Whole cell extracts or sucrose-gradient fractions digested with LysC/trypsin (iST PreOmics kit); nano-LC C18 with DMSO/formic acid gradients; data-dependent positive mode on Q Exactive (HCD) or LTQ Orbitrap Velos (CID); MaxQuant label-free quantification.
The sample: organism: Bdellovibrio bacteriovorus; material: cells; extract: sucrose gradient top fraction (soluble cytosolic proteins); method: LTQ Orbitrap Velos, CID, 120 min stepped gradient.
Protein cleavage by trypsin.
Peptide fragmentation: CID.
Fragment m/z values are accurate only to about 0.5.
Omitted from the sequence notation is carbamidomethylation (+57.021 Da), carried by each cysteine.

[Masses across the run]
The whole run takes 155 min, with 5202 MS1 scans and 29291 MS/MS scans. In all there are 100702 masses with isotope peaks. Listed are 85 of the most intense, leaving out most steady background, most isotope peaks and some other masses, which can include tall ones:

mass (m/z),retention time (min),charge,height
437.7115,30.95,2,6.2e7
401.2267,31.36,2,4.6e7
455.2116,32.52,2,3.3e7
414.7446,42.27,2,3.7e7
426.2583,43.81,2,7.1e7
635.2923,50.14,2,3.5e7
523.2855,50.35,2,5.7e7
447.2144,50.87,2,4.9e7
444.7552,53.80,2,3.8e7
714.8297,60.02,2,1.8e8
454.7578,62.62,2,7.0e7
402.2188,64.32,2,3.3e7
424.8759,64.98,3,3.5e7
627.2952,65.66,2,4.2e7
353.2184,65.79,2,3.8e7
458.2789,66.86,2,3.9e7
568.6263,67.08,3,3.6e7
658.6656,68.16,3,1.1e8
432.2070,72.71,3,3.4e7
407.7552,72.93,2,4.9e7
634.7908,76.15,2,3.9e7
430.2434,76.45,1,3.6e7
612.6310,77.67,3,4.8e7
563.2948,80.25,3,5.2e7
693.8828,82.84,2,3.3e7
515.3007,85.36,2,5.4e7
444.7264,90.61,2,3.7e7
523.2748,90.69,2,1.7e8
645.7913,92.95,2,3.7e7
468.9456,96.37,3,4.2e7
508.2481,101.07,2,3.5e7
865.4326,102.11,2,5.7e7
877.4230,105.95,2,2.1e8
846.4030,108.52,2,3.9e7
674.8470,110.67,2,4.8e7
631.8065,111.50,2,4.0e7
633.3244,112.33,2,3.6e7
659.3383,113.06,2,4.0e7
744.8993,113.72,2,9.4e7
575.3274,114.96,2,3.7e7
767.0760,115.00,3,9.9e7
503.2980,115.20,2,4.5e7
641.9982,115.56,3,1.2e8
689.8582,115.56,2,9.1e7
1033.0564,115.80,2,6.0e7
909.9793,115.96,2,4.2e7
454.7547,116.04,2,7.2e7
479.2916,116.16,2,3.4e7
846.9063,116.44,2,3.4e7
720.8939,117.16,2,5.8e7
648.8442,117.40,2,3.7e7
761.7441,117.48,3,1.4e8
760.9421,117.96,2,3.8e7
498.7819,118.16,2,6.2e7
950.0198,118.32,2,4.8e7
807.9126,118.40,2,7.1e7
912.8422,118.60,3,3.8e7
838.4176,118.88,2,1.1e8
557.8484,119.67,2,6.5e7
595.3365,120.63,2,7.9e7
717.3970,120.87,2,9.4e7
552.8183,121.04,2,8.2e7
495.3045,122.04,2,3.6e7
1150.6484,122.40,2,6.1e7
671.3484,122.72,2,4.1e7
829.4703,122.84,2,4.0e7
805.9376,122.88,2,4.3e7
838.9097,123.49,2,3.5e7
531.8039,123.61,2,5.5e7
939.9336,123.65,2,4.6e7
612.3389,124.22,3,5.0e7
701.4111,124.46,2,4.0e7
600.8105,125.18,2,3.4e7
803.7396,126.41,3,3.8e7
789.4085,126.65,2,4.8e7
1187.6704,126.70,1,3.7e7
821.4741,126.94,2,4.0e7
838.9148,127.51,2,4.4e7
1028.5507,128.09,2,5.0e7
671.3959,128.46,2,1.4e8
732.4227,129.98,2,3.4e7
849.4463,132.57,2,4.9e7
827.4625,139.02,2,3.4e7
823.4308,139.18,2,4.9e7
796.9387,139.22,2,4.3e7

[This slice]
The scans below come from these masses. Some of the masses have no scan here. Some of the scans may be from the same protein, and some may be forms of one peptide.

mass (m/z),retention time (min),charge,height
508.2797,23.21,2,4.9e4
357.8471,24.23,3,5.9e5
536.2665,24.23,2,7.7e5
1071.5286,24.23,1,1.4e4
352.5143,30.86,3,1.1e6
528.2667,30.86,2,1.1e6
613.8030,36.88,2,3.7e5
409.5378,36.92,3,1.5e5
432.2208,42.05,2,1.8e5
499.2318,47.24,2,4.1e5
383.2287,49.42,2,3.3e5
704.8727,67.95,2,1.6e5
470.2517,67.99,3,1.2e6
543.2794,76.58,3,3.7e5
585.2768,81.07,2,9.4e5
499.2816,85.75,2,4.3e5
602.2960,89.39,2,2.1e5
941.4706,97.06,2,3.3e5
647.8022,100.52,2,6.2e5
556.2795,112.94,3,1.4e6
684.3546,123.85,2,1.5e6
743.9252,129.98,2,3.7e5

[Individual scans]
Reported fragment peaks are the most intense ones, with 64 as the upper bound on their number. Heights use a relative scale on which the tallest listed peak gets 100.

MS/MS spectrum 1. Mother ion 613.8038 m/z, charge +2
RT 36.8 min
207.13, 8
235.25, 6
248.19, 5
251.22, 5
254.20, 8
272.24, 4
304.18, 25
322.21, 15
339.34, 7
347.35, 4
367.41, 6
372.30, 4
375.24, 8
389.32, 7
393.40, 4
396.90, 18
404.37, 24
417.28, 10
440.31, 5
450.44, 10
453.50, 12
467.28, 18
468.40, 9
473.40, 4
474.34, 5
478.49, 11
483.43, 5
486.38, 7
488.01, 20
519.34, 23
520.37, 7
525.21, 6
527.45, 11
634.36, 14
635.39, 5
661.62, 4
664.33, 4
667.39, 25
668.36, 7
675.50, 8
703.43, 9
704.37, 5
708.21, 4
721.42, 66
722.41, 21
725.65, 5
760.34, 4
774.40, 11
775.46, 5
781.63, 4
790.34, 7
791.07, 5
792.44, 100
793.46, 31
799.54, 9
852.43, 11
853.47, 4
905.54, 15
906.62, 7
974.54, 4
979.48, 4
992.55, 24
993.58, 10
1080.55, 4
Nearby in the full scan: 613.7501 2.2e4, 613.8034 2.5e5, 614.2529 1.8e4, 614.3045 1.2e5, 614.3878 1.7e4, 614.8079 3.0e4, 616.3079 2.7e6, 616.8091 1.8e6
Annotated peaks: 248.19 y2 +TK; 404.37 y3 +R; 519.34 y4 +D; 634.36 y5 +D; 721.42 y6 +S; 792.44 y7 +A; 396.90 y7^2; 905.54 y8 +I; 453.50 y8^2; 992.55 y9 +S; 235.25 b2 +AY; 322.21 b3 +S; 979.48 b9; 1080.55 b10 +T; 703.43 y6-H2O; 774.40 y7-H2O; 974.54 y9-H2O; 488.01 y9-H2O^2; 304.18 b3-H2O; 417.28 b4-H2O; 207.13 a2; 520.37 y4 M+1; 635.39 y5 M+1; 722.41 y6 M+1; 793.46 y7 M+1; 906.62 y8 M+1; 993.58 y9 M+1
Matches:
  AYSIASDDRTK	confident
From: Phenol 2-monooxygenase (Bd2437, Q6MKF7)

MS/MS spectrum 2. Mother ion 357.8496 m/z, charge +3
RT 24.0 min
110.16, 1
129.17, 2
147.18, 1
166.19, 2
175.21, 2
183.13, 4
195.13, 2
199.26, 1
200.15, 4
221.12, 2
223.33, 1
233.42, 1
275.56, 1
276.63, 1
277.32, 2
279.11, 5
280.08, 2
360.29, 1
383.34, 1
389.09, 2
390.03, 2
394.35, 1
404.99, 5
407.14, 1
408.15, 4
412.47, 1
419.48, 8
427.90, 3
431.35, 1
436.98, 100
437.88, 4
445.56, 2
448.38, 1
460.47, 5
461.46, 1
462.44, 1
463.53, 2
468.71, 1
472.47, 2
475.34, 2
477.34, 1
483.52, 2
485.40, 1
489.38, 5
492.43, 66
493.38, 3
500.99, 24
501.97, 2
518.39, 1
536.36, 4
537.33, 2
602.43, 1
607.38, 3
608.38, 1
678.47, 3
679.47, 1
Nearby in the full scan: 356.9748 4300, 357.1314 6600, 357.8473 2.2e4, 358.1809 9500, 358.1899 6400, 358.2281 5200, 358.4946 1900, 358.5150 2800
Annotated peaks: 607.38 y5; 678.47 y6 +A; 436.98 y8^2 +GH; 500.99 y9^2 +Q; 200.15 b2 +AQ; 427.90 y8-H2O^2; 183.13 b2-NH3; 608.38 y5 M+1; 679.47 y6 M+1
Matches:
  AQGHAAEM(+15.99)LK	probable
From: thioredoxin-dependent peroxiredoxin (bcp, Q6MM40)

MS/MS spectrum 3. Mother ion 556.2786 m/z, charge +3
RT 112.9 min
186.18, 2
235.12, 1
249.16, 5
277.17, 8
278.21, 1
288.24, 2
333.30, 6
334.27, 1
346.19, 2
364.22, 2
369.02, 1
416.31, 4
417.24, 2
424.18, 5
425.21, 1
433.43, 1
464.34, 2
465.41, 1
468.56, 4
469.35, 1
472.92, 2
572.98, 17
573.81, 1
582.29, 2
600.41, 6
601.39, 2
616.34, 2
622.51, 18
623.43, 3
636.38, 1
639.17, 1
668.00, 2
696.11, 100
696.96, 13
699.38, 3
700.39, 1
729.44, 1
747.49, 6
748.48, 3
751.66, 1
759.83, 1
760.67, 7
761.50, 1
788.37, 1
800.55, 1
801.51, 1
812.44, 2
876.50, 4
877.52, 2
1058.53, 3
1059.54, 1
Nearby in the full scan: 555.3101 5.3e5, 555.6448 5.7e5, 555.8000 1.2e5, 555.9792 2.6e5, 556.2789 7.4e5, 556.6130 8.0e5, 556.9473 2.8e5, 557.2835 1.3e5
Annotated peaks: 333.30 y2 +WK; 346.19 y5^2 +QDD; 572.98 y9^2; 622.51 y10^2 +V; 696.11 y11^2 +F; 277.17 b2 +FE; 424.18 b3 +F; 668.00 b11^2; 249.16 a2; 425.21 b3 M+1
Matches:
  FEFVLSRPQDDWK	confident
From: Phenol 2-monooxygenase (Bd2437, Q6MKF7)

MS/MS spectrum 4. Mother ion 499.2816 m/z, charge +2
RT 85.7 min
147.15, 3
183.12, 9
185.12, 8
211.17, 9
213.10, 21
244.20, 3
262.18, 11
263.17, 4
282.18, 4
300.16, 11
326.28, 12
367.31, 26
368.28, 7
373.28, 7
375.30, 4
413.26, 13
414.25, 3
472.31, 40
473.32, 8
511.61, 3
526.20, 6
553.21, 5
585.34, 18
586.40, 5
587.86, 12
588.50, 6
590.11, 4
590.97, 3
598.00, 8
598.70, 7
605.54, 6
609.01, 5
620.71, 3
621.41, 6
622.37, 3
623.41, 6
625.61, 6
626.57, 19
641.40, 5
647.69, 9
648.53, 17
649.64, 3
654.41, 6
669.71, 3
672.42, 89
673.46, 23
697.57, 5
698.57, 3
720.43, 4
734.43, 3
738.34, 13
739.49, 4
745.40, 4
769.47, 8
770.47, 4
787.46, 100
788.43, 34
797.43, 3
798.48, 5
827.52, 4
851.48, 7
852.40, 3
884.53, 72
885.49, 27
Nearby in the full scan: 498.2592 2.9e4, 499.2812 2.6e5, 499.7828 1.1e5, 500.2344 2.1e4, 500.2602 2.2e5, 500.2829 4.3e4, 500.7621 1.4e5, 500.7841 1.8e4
Annotated peaks: 147.15 y1 +K; 262.18 y2 +D; 375.30 y3 +L; 472.31 y4 +P; 585.34 y5 +L; 672.42 y6 +S; 787.46 y7 +D; 884.53 y8 +P; 211.17 b2 +IP; 326.28 b3 +D; 413.26 b4 +S; 623.41 b6 +LP; 851.48 b8 +LD; 244.20 y2-H2O; 654.41 y6-H2O; 769.47 y7-H2O; 183.12 a2; 414.25 b4 M+1; 473.32 y4 M+1; 586.40 y5 M+1; 673.46 y6 M+1; 788.43 y7 M+1; 852.40 b8 M+1; 885.49 y8 M+1
Matches:
  IPDSLPLDK	confident
From: NADP-dependent alcohol dehydrogenase (adhA, Q6MPF5)

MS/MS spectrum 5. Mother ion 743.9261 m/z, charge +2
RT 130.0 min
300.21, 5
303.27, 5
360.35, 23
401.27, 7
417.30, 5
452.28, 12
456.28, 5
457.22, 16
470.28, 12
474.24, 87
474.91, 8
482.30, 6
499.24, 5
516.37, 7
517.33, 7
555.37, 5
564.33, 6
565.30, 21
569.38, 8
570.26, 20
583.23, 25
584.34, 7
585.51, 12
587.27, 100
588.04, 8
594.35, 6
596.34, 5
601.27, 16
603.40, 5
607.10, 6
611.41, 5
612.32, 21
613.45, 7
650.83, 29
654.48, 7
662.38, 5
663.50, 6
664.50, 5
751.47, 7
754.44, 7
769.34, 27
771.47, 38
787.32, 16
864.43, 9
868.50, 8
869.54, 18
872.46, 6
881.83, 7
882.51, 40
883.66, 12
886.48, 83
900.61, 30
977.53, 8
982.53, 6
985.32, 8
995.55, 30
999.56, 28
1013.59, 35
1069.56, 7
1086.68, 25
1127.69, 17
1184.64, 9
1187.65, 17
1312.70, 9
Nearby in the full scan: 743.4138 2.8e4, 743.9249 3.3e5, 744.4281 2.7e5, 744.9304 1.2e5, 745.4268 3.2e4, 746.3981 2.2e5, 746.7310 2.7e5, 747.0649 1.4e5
Annotated peaks: 303.27 y2 +RK; 900.61 y8; 650.83 y12^2; 587.27 b5; 787.32 b7 +IS; 886.48 b8 +V; 999.56 b9 +I; 1184.64 b11 +GK; 470.28 y4-H2O; 569.38 b5-H2O; 570.26 b5-NH3; 769.34 b7-H2O; 868.50 b8-H2O; 982.53 b9-NH3; 401.27 a3
Matches:
  WNQGTISVIGKRK	probable
From: TonB-dependent receptor plug domain protein (LMANV2_170113, A0AAQ1NYK0, Leptospira interrogans)

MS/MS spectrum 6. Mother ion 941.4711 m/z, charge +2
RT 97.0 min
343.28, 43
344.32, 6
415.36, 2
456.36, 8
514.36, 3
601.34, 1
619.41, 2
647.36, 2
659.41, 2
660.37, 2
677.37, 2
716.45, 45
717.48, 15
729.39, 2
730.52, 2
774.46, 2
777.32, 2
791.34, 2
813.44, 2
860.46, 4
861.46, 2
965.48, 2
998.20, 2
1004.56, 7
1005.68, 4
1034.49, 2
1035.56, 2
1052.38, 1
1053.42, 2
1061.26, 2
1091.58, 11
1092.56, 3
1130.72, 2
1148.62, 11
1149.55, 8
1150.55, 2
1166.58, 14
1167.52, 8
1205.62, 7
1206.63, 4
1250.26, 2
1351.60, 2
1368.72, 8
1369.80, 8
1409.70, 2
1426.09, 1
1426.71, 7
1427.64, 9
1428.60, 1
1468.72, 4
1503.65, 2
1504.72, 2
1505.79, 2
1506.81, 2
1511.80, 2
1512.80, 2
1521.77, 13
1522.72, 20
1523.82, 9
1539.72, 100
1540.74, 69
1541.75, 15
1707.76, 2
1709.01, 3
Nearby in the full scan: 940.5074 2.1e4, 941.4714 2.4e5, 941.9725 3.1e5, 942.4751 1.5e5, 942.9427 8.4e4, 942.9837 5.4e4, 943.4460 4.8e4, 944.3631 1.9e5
Annotated peaks: 343.28 y3 +PAR; 456.36 y4 +I; 619.41 y5 +Y; 716.45 y6 +P; 1004.56 y9 +SSN; 1091.58 y10 +S; 1205.62 y11 +N; 1368.72 y12 +Y; 514.36 b5; 677.37 b6 +Y; 965.48 b9 +NSS; 1166.58 b11 +SN; 1426.71 b13 +PY; 1539.72 b14 +I; 1707.76 b16 +PA; 601.34 y5-H2O; 813.44 y7-NH3; 659.41 b6-H2O; 774.46 b7-NH3; 860.46 b8-H2O; 1034.49 b10-H2O; 1035.56 b10-NH3; 1148.62 b11-H2O; 1409.70 b13-NH3; 1521.77 b14-H2O; 1522.72 b14-NH3; 1511.80 a14; 717.48 y6 M+1; 1005.68 y9 M+1; 1092.56 y10 M+1; 1167.52 b11 M+1; 1206.63 y11 M+1; 1369.80 y12 M+1; 1523.82 b14-NH3 M+1; 1540.74 b14 M+1
Matches:
  ATEIVYNSSSNPYIPAR	confident
From: Uncharacterized protein (Bd1904, Q6MLV0)

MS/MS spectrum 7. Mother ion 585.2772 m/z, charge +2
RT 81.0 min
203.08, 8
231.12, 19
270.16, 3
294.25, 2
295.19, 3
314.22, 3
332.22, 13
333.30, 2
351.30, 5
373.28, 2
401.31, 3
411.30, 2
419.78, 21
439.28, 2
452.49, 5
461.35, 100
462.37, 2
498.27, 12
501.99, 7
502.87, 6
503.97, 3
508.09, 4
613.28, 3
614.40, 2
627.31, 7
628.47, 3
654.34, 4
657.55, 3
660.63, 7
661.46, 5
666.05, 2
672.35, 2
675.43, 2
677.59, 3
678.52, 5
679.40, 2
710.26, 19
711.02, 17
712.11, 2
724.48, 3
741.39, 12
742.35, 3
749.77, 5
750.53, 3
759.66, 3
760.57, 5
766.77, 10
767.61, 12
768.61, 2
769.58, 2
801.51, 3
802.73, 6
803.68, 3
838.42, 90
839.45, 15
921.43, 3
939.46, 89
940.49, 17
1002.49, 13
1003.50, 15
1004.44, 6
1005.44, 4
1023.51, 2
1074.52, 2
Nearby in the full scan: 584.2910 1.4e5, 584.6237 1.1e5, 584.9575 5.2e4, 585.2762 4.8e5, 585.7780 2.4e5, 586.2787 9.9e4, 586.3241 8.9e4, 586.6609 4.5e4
Annotated peaks: 294.25 y2 +FK; 351.30 y3 +G; 498.27 y4 +F; 627.31 y5 +E; 741.39 y6 +N; 838.42 y7 +P; 419.78 y7^2; 939.46 y8 +T; 231.12 b2 +TE; 332.22 b3 +T; 672.35 b6 +PNE; 1023.51 b9 +FGF; 921.43 y8-H2O; 461.35 y8-H2O^2; 411.30 b4-H2O; 654.34 b6-H2O; 203.08 a2; 401.31 a4; 628.47 y5 M+1; 742.35 y6 M+1; 839.45 y7 M+1; 940.49 y8 M+1
Matches:
  TETPNEFGFK	confident
From: Phenol 2-monooxygenase (Bd2437, Q6MKF7)

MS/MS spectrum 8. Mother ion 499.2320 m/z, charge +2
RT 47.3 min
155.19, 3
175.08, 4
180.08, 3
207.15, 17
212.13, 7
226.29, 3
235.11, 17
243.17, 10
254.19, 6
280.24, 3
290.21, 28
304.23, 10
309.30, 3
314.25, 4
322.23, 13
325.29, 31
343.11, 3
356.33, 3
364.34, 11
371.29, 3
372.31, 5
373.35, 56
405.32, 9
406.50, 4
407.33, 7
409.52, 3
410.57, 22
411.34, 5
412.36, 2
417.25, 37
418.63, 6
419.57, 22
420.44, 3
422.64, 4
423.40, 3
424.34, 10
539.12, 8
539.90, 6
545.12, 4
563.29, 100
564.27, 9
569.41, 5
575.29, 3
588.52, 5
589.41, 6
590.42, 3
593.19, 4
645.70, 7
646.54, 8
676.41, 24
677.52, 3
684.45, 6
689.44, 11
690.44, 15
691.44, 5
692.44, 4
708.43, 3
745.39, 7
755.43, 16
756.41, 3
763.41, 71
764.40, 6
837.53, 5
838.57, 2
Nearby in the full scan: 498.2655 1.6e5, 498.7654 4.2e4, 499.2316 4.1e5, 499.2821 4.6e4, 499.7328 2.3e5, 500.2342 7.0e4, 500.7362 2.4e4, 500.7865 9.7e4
Against scan 1, the neutral mass is about 229.14 Da lighter. Recurring here: scan 1's b2 and b3. Shifted by that mass: scan 1's y3 to 175.08 (y1 here), y4 to 290.21 (y2 here), y5 to 405.32 (y3 here), y7 to 563.29 (y5 here), y8 to 676.41 (y6 here).
Annotated peaks: 175.08 y1 +R; 290.21 y2 +D; 405.32 y3 +D; 563.29 y5 +AS; 676.41 y6 +I; 763.41 y7 +S; 235.11 b2 +AY; 322.23 b3 +S; 708.43 b7; 745.39 y7-H2O; 373.35 y7-H2O^2; 304.23 b3-H2O; 417.25 b4-H2O; 575.29 b6-H2O; 690.44 b7-H2O; 207.15 a2; 407.33 a4; 564.27 y5 M+1; 677.52 y6 M+1; 691.44 b7-H2O M+1; 764.40 y7 M+1
Matches:
  AYSIASDDR	confident
From: Phenol 2-monooxygenase (Bd2437, Q6MKF7)

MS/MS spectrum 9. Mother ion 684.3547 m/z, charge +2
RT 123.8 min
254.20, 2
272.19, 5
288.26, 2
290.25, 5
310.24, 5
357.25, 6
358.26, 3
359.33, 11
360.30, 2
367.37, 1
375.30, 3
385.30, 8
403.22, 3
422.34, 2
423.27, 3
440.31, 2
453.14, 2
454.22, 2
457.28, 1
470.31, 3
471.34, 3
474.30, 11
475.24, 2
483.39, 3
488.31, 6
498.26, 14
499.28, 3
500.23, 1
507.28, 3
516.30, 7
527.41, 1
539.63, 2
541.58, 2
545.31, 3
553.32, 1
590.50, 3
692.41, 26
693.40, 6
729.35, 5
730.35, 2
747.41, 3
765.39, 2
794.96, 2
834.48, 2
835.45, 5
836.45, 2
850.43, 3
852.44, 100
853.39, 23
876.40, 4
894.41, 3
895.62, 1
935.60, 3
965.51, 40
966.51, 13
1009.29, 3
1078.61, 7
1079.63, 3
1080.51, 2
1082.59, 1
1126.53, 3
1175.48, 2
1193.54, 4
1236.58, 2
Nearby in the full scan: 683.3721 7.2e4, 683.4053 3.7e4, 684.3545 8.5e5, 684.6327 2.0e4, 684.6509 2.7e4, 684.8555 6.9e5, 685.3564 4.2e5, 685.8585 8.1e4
Annotated peaks: nothing assigned
Matches: none found

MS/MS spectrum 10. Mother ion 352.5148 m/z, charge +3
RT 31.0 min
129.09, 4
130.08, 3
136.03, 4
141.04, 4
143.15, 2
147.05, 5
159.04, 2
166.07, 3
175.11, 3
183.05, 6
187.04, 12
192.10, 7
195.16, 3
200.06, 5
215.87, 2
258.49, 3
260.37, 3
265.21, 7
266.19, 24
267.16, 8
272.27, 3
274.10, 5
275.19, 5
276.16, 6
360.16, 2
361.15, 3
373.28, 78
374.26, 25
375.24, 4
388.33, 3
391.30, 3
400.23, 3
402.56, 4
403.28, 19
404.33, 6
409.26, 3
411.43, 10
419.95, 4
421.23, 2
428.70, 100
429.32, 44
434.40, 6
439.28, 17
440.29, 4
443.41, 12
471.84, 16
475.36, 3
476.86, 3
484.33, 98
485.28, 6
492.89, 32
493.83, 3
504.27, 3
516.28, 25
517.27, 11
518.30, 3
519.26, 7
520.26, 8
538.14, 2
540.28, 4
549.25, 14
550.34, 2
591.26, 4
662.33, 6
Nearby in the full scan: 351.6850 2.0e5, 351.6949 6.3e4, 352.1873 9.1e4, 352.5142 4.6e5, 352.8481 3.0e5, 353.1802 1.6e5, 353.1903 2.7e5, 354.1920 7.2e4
Compared with scan 2, the neutral mass is about 16.00 Da lighter. Recurring here: scan 2's b2. Shifted by that mass, divided by the ion's charge: that scan's y5 to 591.26, y6 to 662.33, y8^2 to 428.70, y9^2 to 492.89.
Annotated peaks: 147.05 y1 +K; 520.26 y4 +EML; 591.26 y5 +A; 662.33 y6 +A; 428.70 y8^2 +GH; 492.89 y9^2 +Q; 200.06 b2 +AQ; 373.28 y3-H2O; 374.26 y3-H2O M+1
Matches:
  AQGHAAEMLK	confident
From: thioredoxin-dependent peroxiredoxin (bcp, Q6MM40)

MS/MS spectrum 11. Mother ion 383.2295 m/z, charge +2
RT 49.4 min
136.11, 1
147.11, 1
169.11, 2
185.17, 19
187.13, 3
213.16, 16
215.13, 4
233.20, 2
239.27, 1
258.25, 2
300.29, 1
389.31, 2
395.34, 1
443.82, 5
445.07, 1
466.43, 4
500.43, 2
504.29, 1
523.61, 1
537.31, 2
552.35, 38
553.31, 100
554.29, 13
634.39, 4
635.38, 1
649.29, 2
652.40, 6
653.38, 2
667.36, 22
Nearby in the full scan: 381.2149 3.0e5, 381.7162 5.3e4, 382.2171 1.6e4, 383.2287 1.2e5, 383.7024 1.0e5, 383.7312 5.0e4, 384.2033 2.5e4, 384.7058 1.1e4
Annotated peaks: 147.11 y1 +K; 466.43 y4 +AFT; 553.31 y5 +S; 652.40 y6 +V; 213.16 b2 +IV; 634.39 y6-H2O; 185.17 a2; 554.29 y5 M+1; 653.38 y6 M+1
Matches:
  IVSAFTK	confident
From: Uncharacterized protein (Bd1904, Q6MLV0)

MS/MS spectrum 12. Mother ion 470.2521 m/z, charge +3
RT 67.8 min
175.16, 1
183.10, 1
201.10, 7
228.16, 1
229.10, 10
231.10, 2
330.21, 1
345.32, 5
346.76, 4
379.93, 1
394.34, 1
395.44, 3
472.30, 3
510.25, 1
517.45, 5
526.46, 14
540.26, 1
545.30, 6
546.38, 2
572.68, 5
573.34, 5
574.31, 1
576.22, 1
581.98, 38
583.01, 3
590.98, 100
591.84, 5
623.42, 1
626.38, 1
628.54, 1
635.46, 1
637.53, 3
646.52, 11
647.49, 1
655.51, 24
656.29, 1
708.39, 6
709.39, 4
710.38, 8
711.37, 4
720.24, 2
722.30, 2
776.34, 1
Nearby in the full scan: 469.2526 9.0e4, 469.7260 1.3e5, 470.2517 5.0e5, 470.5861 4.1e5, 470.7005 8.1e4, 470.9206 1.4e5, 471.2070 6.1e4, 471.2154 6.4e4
Annotated peaks: 472.30 y4; 573.34 y5 +T; 710.38 y6 +H; 526.46 y9^2 +IID; 590.98 y10^2 +E; 655.51 y11^2 +E; 229.10 b2 +VE; 346.76 y6-H2O^2; 581.98 y10-H2O^2; 646.52 y11-H2O^2; 201.10 a2; 574.31 y5 M+1; 711.37 y6 M+1
Matches:
  VEEIIDHTPTVR	confident
From: Phenol 2-monooxygenase (Bd2437, Q6MKF7)

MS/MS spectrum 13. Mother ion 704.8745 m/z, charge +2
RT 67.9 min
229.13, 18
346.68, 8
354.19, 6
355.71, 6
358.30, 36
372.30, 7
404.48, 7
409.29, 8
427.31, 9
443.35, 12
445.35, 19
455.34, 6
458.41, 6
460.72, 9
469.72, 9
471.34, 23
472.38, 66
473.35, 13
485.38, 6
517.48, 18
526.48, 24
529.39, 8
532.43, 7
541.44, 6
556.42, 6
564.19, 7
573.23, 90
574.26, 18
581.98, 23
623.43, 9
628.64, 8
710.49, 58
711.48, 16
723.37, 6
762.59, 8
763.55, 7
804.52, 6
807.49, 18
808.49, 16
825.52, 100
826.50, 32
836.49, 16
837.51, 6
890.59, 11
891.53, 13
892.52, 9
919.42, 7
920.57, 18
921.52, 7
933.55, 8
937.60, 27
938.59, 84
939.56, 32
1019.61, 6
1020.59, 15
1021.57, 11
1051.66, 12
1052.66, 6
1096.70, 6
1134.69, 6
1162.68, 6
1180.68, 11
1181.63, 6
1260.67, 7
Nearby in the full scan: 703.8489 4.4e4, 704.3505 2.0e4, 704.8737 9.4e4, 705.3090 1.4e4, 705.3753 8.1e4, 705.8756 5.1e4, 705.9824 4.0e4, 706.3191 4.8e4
Same neutral mass as scan 12, in a different charge state and at about the same time. Recurring here: scan 12's b2, y4, y5, y6 and y9^2.
Annotated peaks: 472.38 y4; 573.23 y5 +T; 710.49 y6 +H; 355.71 y6^2; 825.52 y7 +D; 938.59 y8 +I; 1051.66 y9 +I; 526.48 y9^2; 1180.68 y10 +E; 229.13 b2 +VE; 358.30 b3 +E; 471.34 b4 +I; 836.49 b7 +IDH; 937.60 b8 +T; 455.34 y4-NH3; 807.49 y7-H2O; 517.48 y9-H2O^2; 1162.68 y10-H2O; 581.98 y10-H2O^2; 919.42 b8-H2O; 443.35 a4; 473.35 y4 M+1; 574.26 y5 M+1; 711.48 y6 M+1; 826.50 y7 M+1; 837.51 b7 M+1; 939.56 y8 M+1; 1052.66 y9 M+1; 1181.63 y10 M+1
Matches:
  VEEIIDHTPTVR	confident
From: Phenol 2-monooxygenase (Bd2437, Q6MKF7)

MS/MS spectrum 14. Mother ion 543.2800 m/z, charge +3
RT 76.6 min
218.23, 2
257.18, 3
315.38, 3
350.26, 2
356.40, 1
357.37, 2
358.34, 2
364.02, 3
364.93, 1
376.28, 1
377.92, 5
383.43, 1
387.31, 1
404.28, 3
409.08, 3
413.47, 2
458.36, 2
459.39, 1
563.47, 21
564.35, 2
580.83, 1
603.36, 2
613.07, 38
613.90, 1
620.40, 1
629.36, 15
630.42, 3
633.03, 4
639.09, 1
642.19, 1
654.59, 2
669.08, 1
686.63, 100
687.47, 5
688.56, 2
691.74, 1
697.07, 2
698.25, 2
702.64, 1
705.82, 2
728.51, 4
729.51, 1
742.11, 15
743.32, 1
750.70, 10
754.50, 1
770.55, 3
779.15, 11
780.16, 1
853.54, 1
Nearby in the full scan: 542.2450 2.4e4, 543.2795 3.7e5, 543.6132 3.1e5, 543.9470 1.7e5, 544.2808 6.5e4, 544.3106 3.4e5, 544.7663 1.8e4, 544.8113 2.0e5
Annotated peaks: 218.23 y2 +AK; 629.36 y6; 315.38 y6^2; 728.51 y7 +V; 563.47 y10^2 +M(+15.99)LH; 686.63 y12^2 +FV; 750.70 y13^2 +Q; 779.15 y14^2 +G; 257.18 b3 +AGQ; 613.07 y11^2 or b11^2; 630.42 y6 M+1; 729.51 y7 M+1
Matches:
  AGQFVM(+15.99)LHVPQGEAK	confident
From: Phenol 2-monooxygenase (Bd2437, Q6MKF7)

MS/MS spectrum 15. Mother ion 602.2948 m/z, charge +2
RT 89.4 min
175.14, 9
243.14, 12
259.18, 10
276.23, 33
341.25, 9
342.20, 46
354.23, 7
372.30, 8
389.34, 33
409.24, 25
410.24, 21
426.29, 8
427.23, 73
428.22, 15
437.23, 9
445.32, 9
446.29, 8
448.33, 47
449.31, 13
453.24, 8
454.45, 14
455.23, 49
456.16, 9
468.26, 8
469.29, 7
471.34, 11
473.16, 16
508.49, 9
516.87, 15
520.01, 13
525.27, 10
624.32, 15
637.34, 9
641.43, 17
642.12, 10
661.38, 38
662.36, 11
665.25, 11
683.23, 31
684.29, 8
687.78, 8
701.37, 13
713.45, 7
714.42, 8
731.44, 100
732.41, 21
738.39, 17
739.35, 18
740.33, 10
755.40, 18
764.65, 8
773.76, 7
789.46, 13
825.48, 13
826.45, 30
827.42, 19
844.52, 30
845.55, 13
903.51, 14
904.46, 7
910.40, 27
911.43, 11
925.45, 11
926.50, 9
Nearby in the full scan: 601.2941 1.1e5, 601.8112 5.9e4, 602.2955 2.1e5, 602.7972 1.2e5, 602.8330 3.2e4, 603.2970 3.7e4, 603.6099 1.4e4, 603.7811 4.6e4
Annotated peaks: nothing assigned
Matches: no reliable match

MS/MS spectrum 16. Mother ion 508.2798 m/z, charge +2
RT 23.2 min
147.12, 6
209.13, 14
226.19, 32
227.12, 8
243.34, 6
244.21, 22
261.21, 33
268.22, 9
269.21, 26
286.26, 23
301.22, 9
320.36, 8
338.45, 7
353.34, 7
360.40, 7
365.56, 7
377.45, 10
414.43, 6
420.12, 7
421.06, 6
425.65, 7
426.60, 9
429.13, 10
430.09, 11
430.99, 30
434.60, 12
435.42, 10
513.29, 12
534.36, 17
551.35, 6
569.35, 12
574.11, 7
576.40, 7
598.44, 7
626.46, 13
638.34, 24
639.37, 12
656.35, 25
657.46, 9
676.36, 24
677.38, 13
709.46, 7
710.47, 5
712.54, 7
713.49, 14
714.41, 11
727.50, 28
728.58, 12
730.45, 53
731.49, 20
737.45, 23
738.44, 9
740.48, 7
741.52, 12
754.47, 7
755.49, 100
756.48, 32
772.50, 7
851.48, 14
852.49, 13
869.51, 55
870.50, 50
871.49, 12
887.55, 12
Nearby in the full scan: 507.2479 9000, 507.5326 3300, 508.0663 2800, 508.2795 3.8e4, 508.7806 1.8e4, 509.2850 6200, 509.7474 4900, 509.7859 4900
Annotated peaks: 147.12 y1 +K; 261.21 y2 +N; 360.40 y3 +V; 534.36 y5 +SS; 730.45 y7 +PV; 286.26 b2 +ER; 569.35 b5 +PVS; 656.35 b6 +S; 755.49 b7 +V; 869.51 b8 +N; 243.34 y2-H2O; 244.21 y2-NH3; 712.54 y7-H2O; 268.22 b2-H2O; 269.21 b2-NH3; 551.35 b5-H2O; 638.34 b6-H2O; 737.45 b7-H2O; 851.48 b8-H2O; 727.50 a7; 657.46 b6 M+1; 731.49 y7 M+1; 756.48 b7 M+1
Matches:
  ERPVSSVNK	confident
From: Uncharacterized protein (Bd1904, Q6MLV0)

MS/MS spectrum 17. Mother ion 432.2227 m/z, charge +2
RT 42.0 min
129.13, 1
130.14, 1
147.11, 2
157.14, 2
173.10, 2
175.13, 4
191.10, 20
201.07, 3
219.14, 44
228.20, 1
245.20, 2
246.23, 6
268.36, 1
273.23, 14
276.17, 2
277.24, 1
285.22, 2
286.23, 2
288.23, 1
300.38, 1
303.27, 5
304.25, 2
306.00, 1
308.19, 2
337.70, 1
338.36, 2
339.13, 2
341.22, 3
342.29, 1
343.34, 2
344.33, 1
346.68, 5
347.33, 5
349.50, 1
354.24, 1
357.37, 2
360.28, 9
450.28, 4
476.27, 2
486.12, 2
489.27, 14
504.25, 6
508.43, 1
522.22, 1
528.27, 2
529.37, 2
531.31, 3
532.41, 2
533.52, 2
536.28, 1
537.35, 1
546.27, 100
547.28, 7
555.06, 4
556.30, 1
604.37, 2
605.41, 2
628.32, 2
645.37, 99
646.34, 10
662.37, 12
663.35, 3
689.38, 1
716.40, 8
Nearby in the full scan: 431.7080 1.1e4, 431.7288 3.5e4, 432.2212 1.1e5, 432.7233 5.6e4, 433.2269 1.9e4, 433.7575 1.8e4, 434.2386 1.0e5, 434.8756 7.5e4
Annotated peaks: 175.13 y1 +R; 303.27 y2 +Q; 360.28 y3 +G; 489.27 y4 +E; 546.27 y5 +G; 645.37 y6 +V; 716.40 y7 +A; 219.14 b2 +FA; 504.25 b5 +VGE; 286.23 y2-NH3; 201.07 b2-H2O; 191.10 a2; 347.33 a4; 476.27 a5; 547.28 y5 M+1; 646.34 y6 M+1
Matches:
  FAVGEGQR	confident
From: ABC-type transport system, permease component (Bd0342, Q6MQW1)

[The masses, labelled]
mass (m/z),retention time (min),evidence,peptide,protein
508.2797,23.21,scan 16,ERPVSSVNK,Uncharacterized protein (Q6MLV0)
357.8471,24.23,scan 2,AQGHAAEM(+15.99)LK,bcp
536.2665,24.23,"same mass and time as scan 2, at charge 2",AQGHAAEM(+15.99)LK,bcp
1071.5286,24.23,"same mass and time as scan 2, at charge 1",AQGHAAEM(+15.99)LK,bcp
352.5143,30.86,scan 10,AQGHAAEMLK,bcp
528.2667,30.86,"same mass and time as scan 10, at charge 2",AQGHAAEMLK,bcp
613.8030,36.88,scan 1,AYSIASDDRTK,Phenol 2-monooxygenase (Q6MKF7)
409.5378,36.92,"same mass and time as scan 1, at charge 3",AYSIASDDRTK,Phenol 2-monooxygenase (Q6MKF7)
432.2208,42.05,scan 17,FAVGEGQR,"ABC-type transport system, permease component (Q6MQW1)"
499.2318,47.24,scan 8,AYSIASDDR,Phenol 2-monooxygenase (Q6MKF7)
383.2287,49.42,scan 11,IVSAFTK,Uncharacterized protein (Q6MLV0)
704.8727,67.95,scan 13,VEEIIDHTPTVR,Phenol 2-monooxygenase (Q6MKF7)
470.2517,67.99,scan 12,VEEIIDHTPTVR,Phenol 2-monooxygenase (Q6MKF7)
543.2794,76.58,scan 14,AGQFVM(+15.99)LHVPQGEAK,Phenol 2-monooxygenase (Q6MKF7)
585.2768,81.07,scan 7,TETPNEFGFK,Phenol 2-monooxygenase (Q6MKF7)
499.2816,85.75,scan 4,IPDSLPLDK,adhA
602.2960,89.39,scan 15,no label,-
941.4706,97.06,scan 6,ATEIVYNSSSNPYIPAR,Uncharacterized protein (Q6MLV0)
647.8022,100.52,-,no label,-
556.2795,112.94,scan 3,FEFVLSRPQDDWK,Phenol 2-monooxygenase (Q6MKF7)
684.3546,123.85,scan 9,no label,-
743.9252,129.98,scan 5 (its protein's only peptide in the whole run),WNQGTISVIGKRK,TonB-dependent receptor plug domain protein (A0AAQ1NYK0) (rests on one peptide)

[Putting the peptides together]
- Scans 1, 3, 7, 8, 12, 13 and 14: 6 peptides of Phenol 2-monooxygenase (Bd2437, Q6MKF7). These scans cover residues 12-23, 29-53, 58-68 and 173-185 of its 240 residues.
- Scans 6, 11 and 16: 3 peptides of Uncharacterized protein (Bd1904, Q6MLV0). These scans cover residues 41-57, 117-123 and 167-175 of its 181 residues.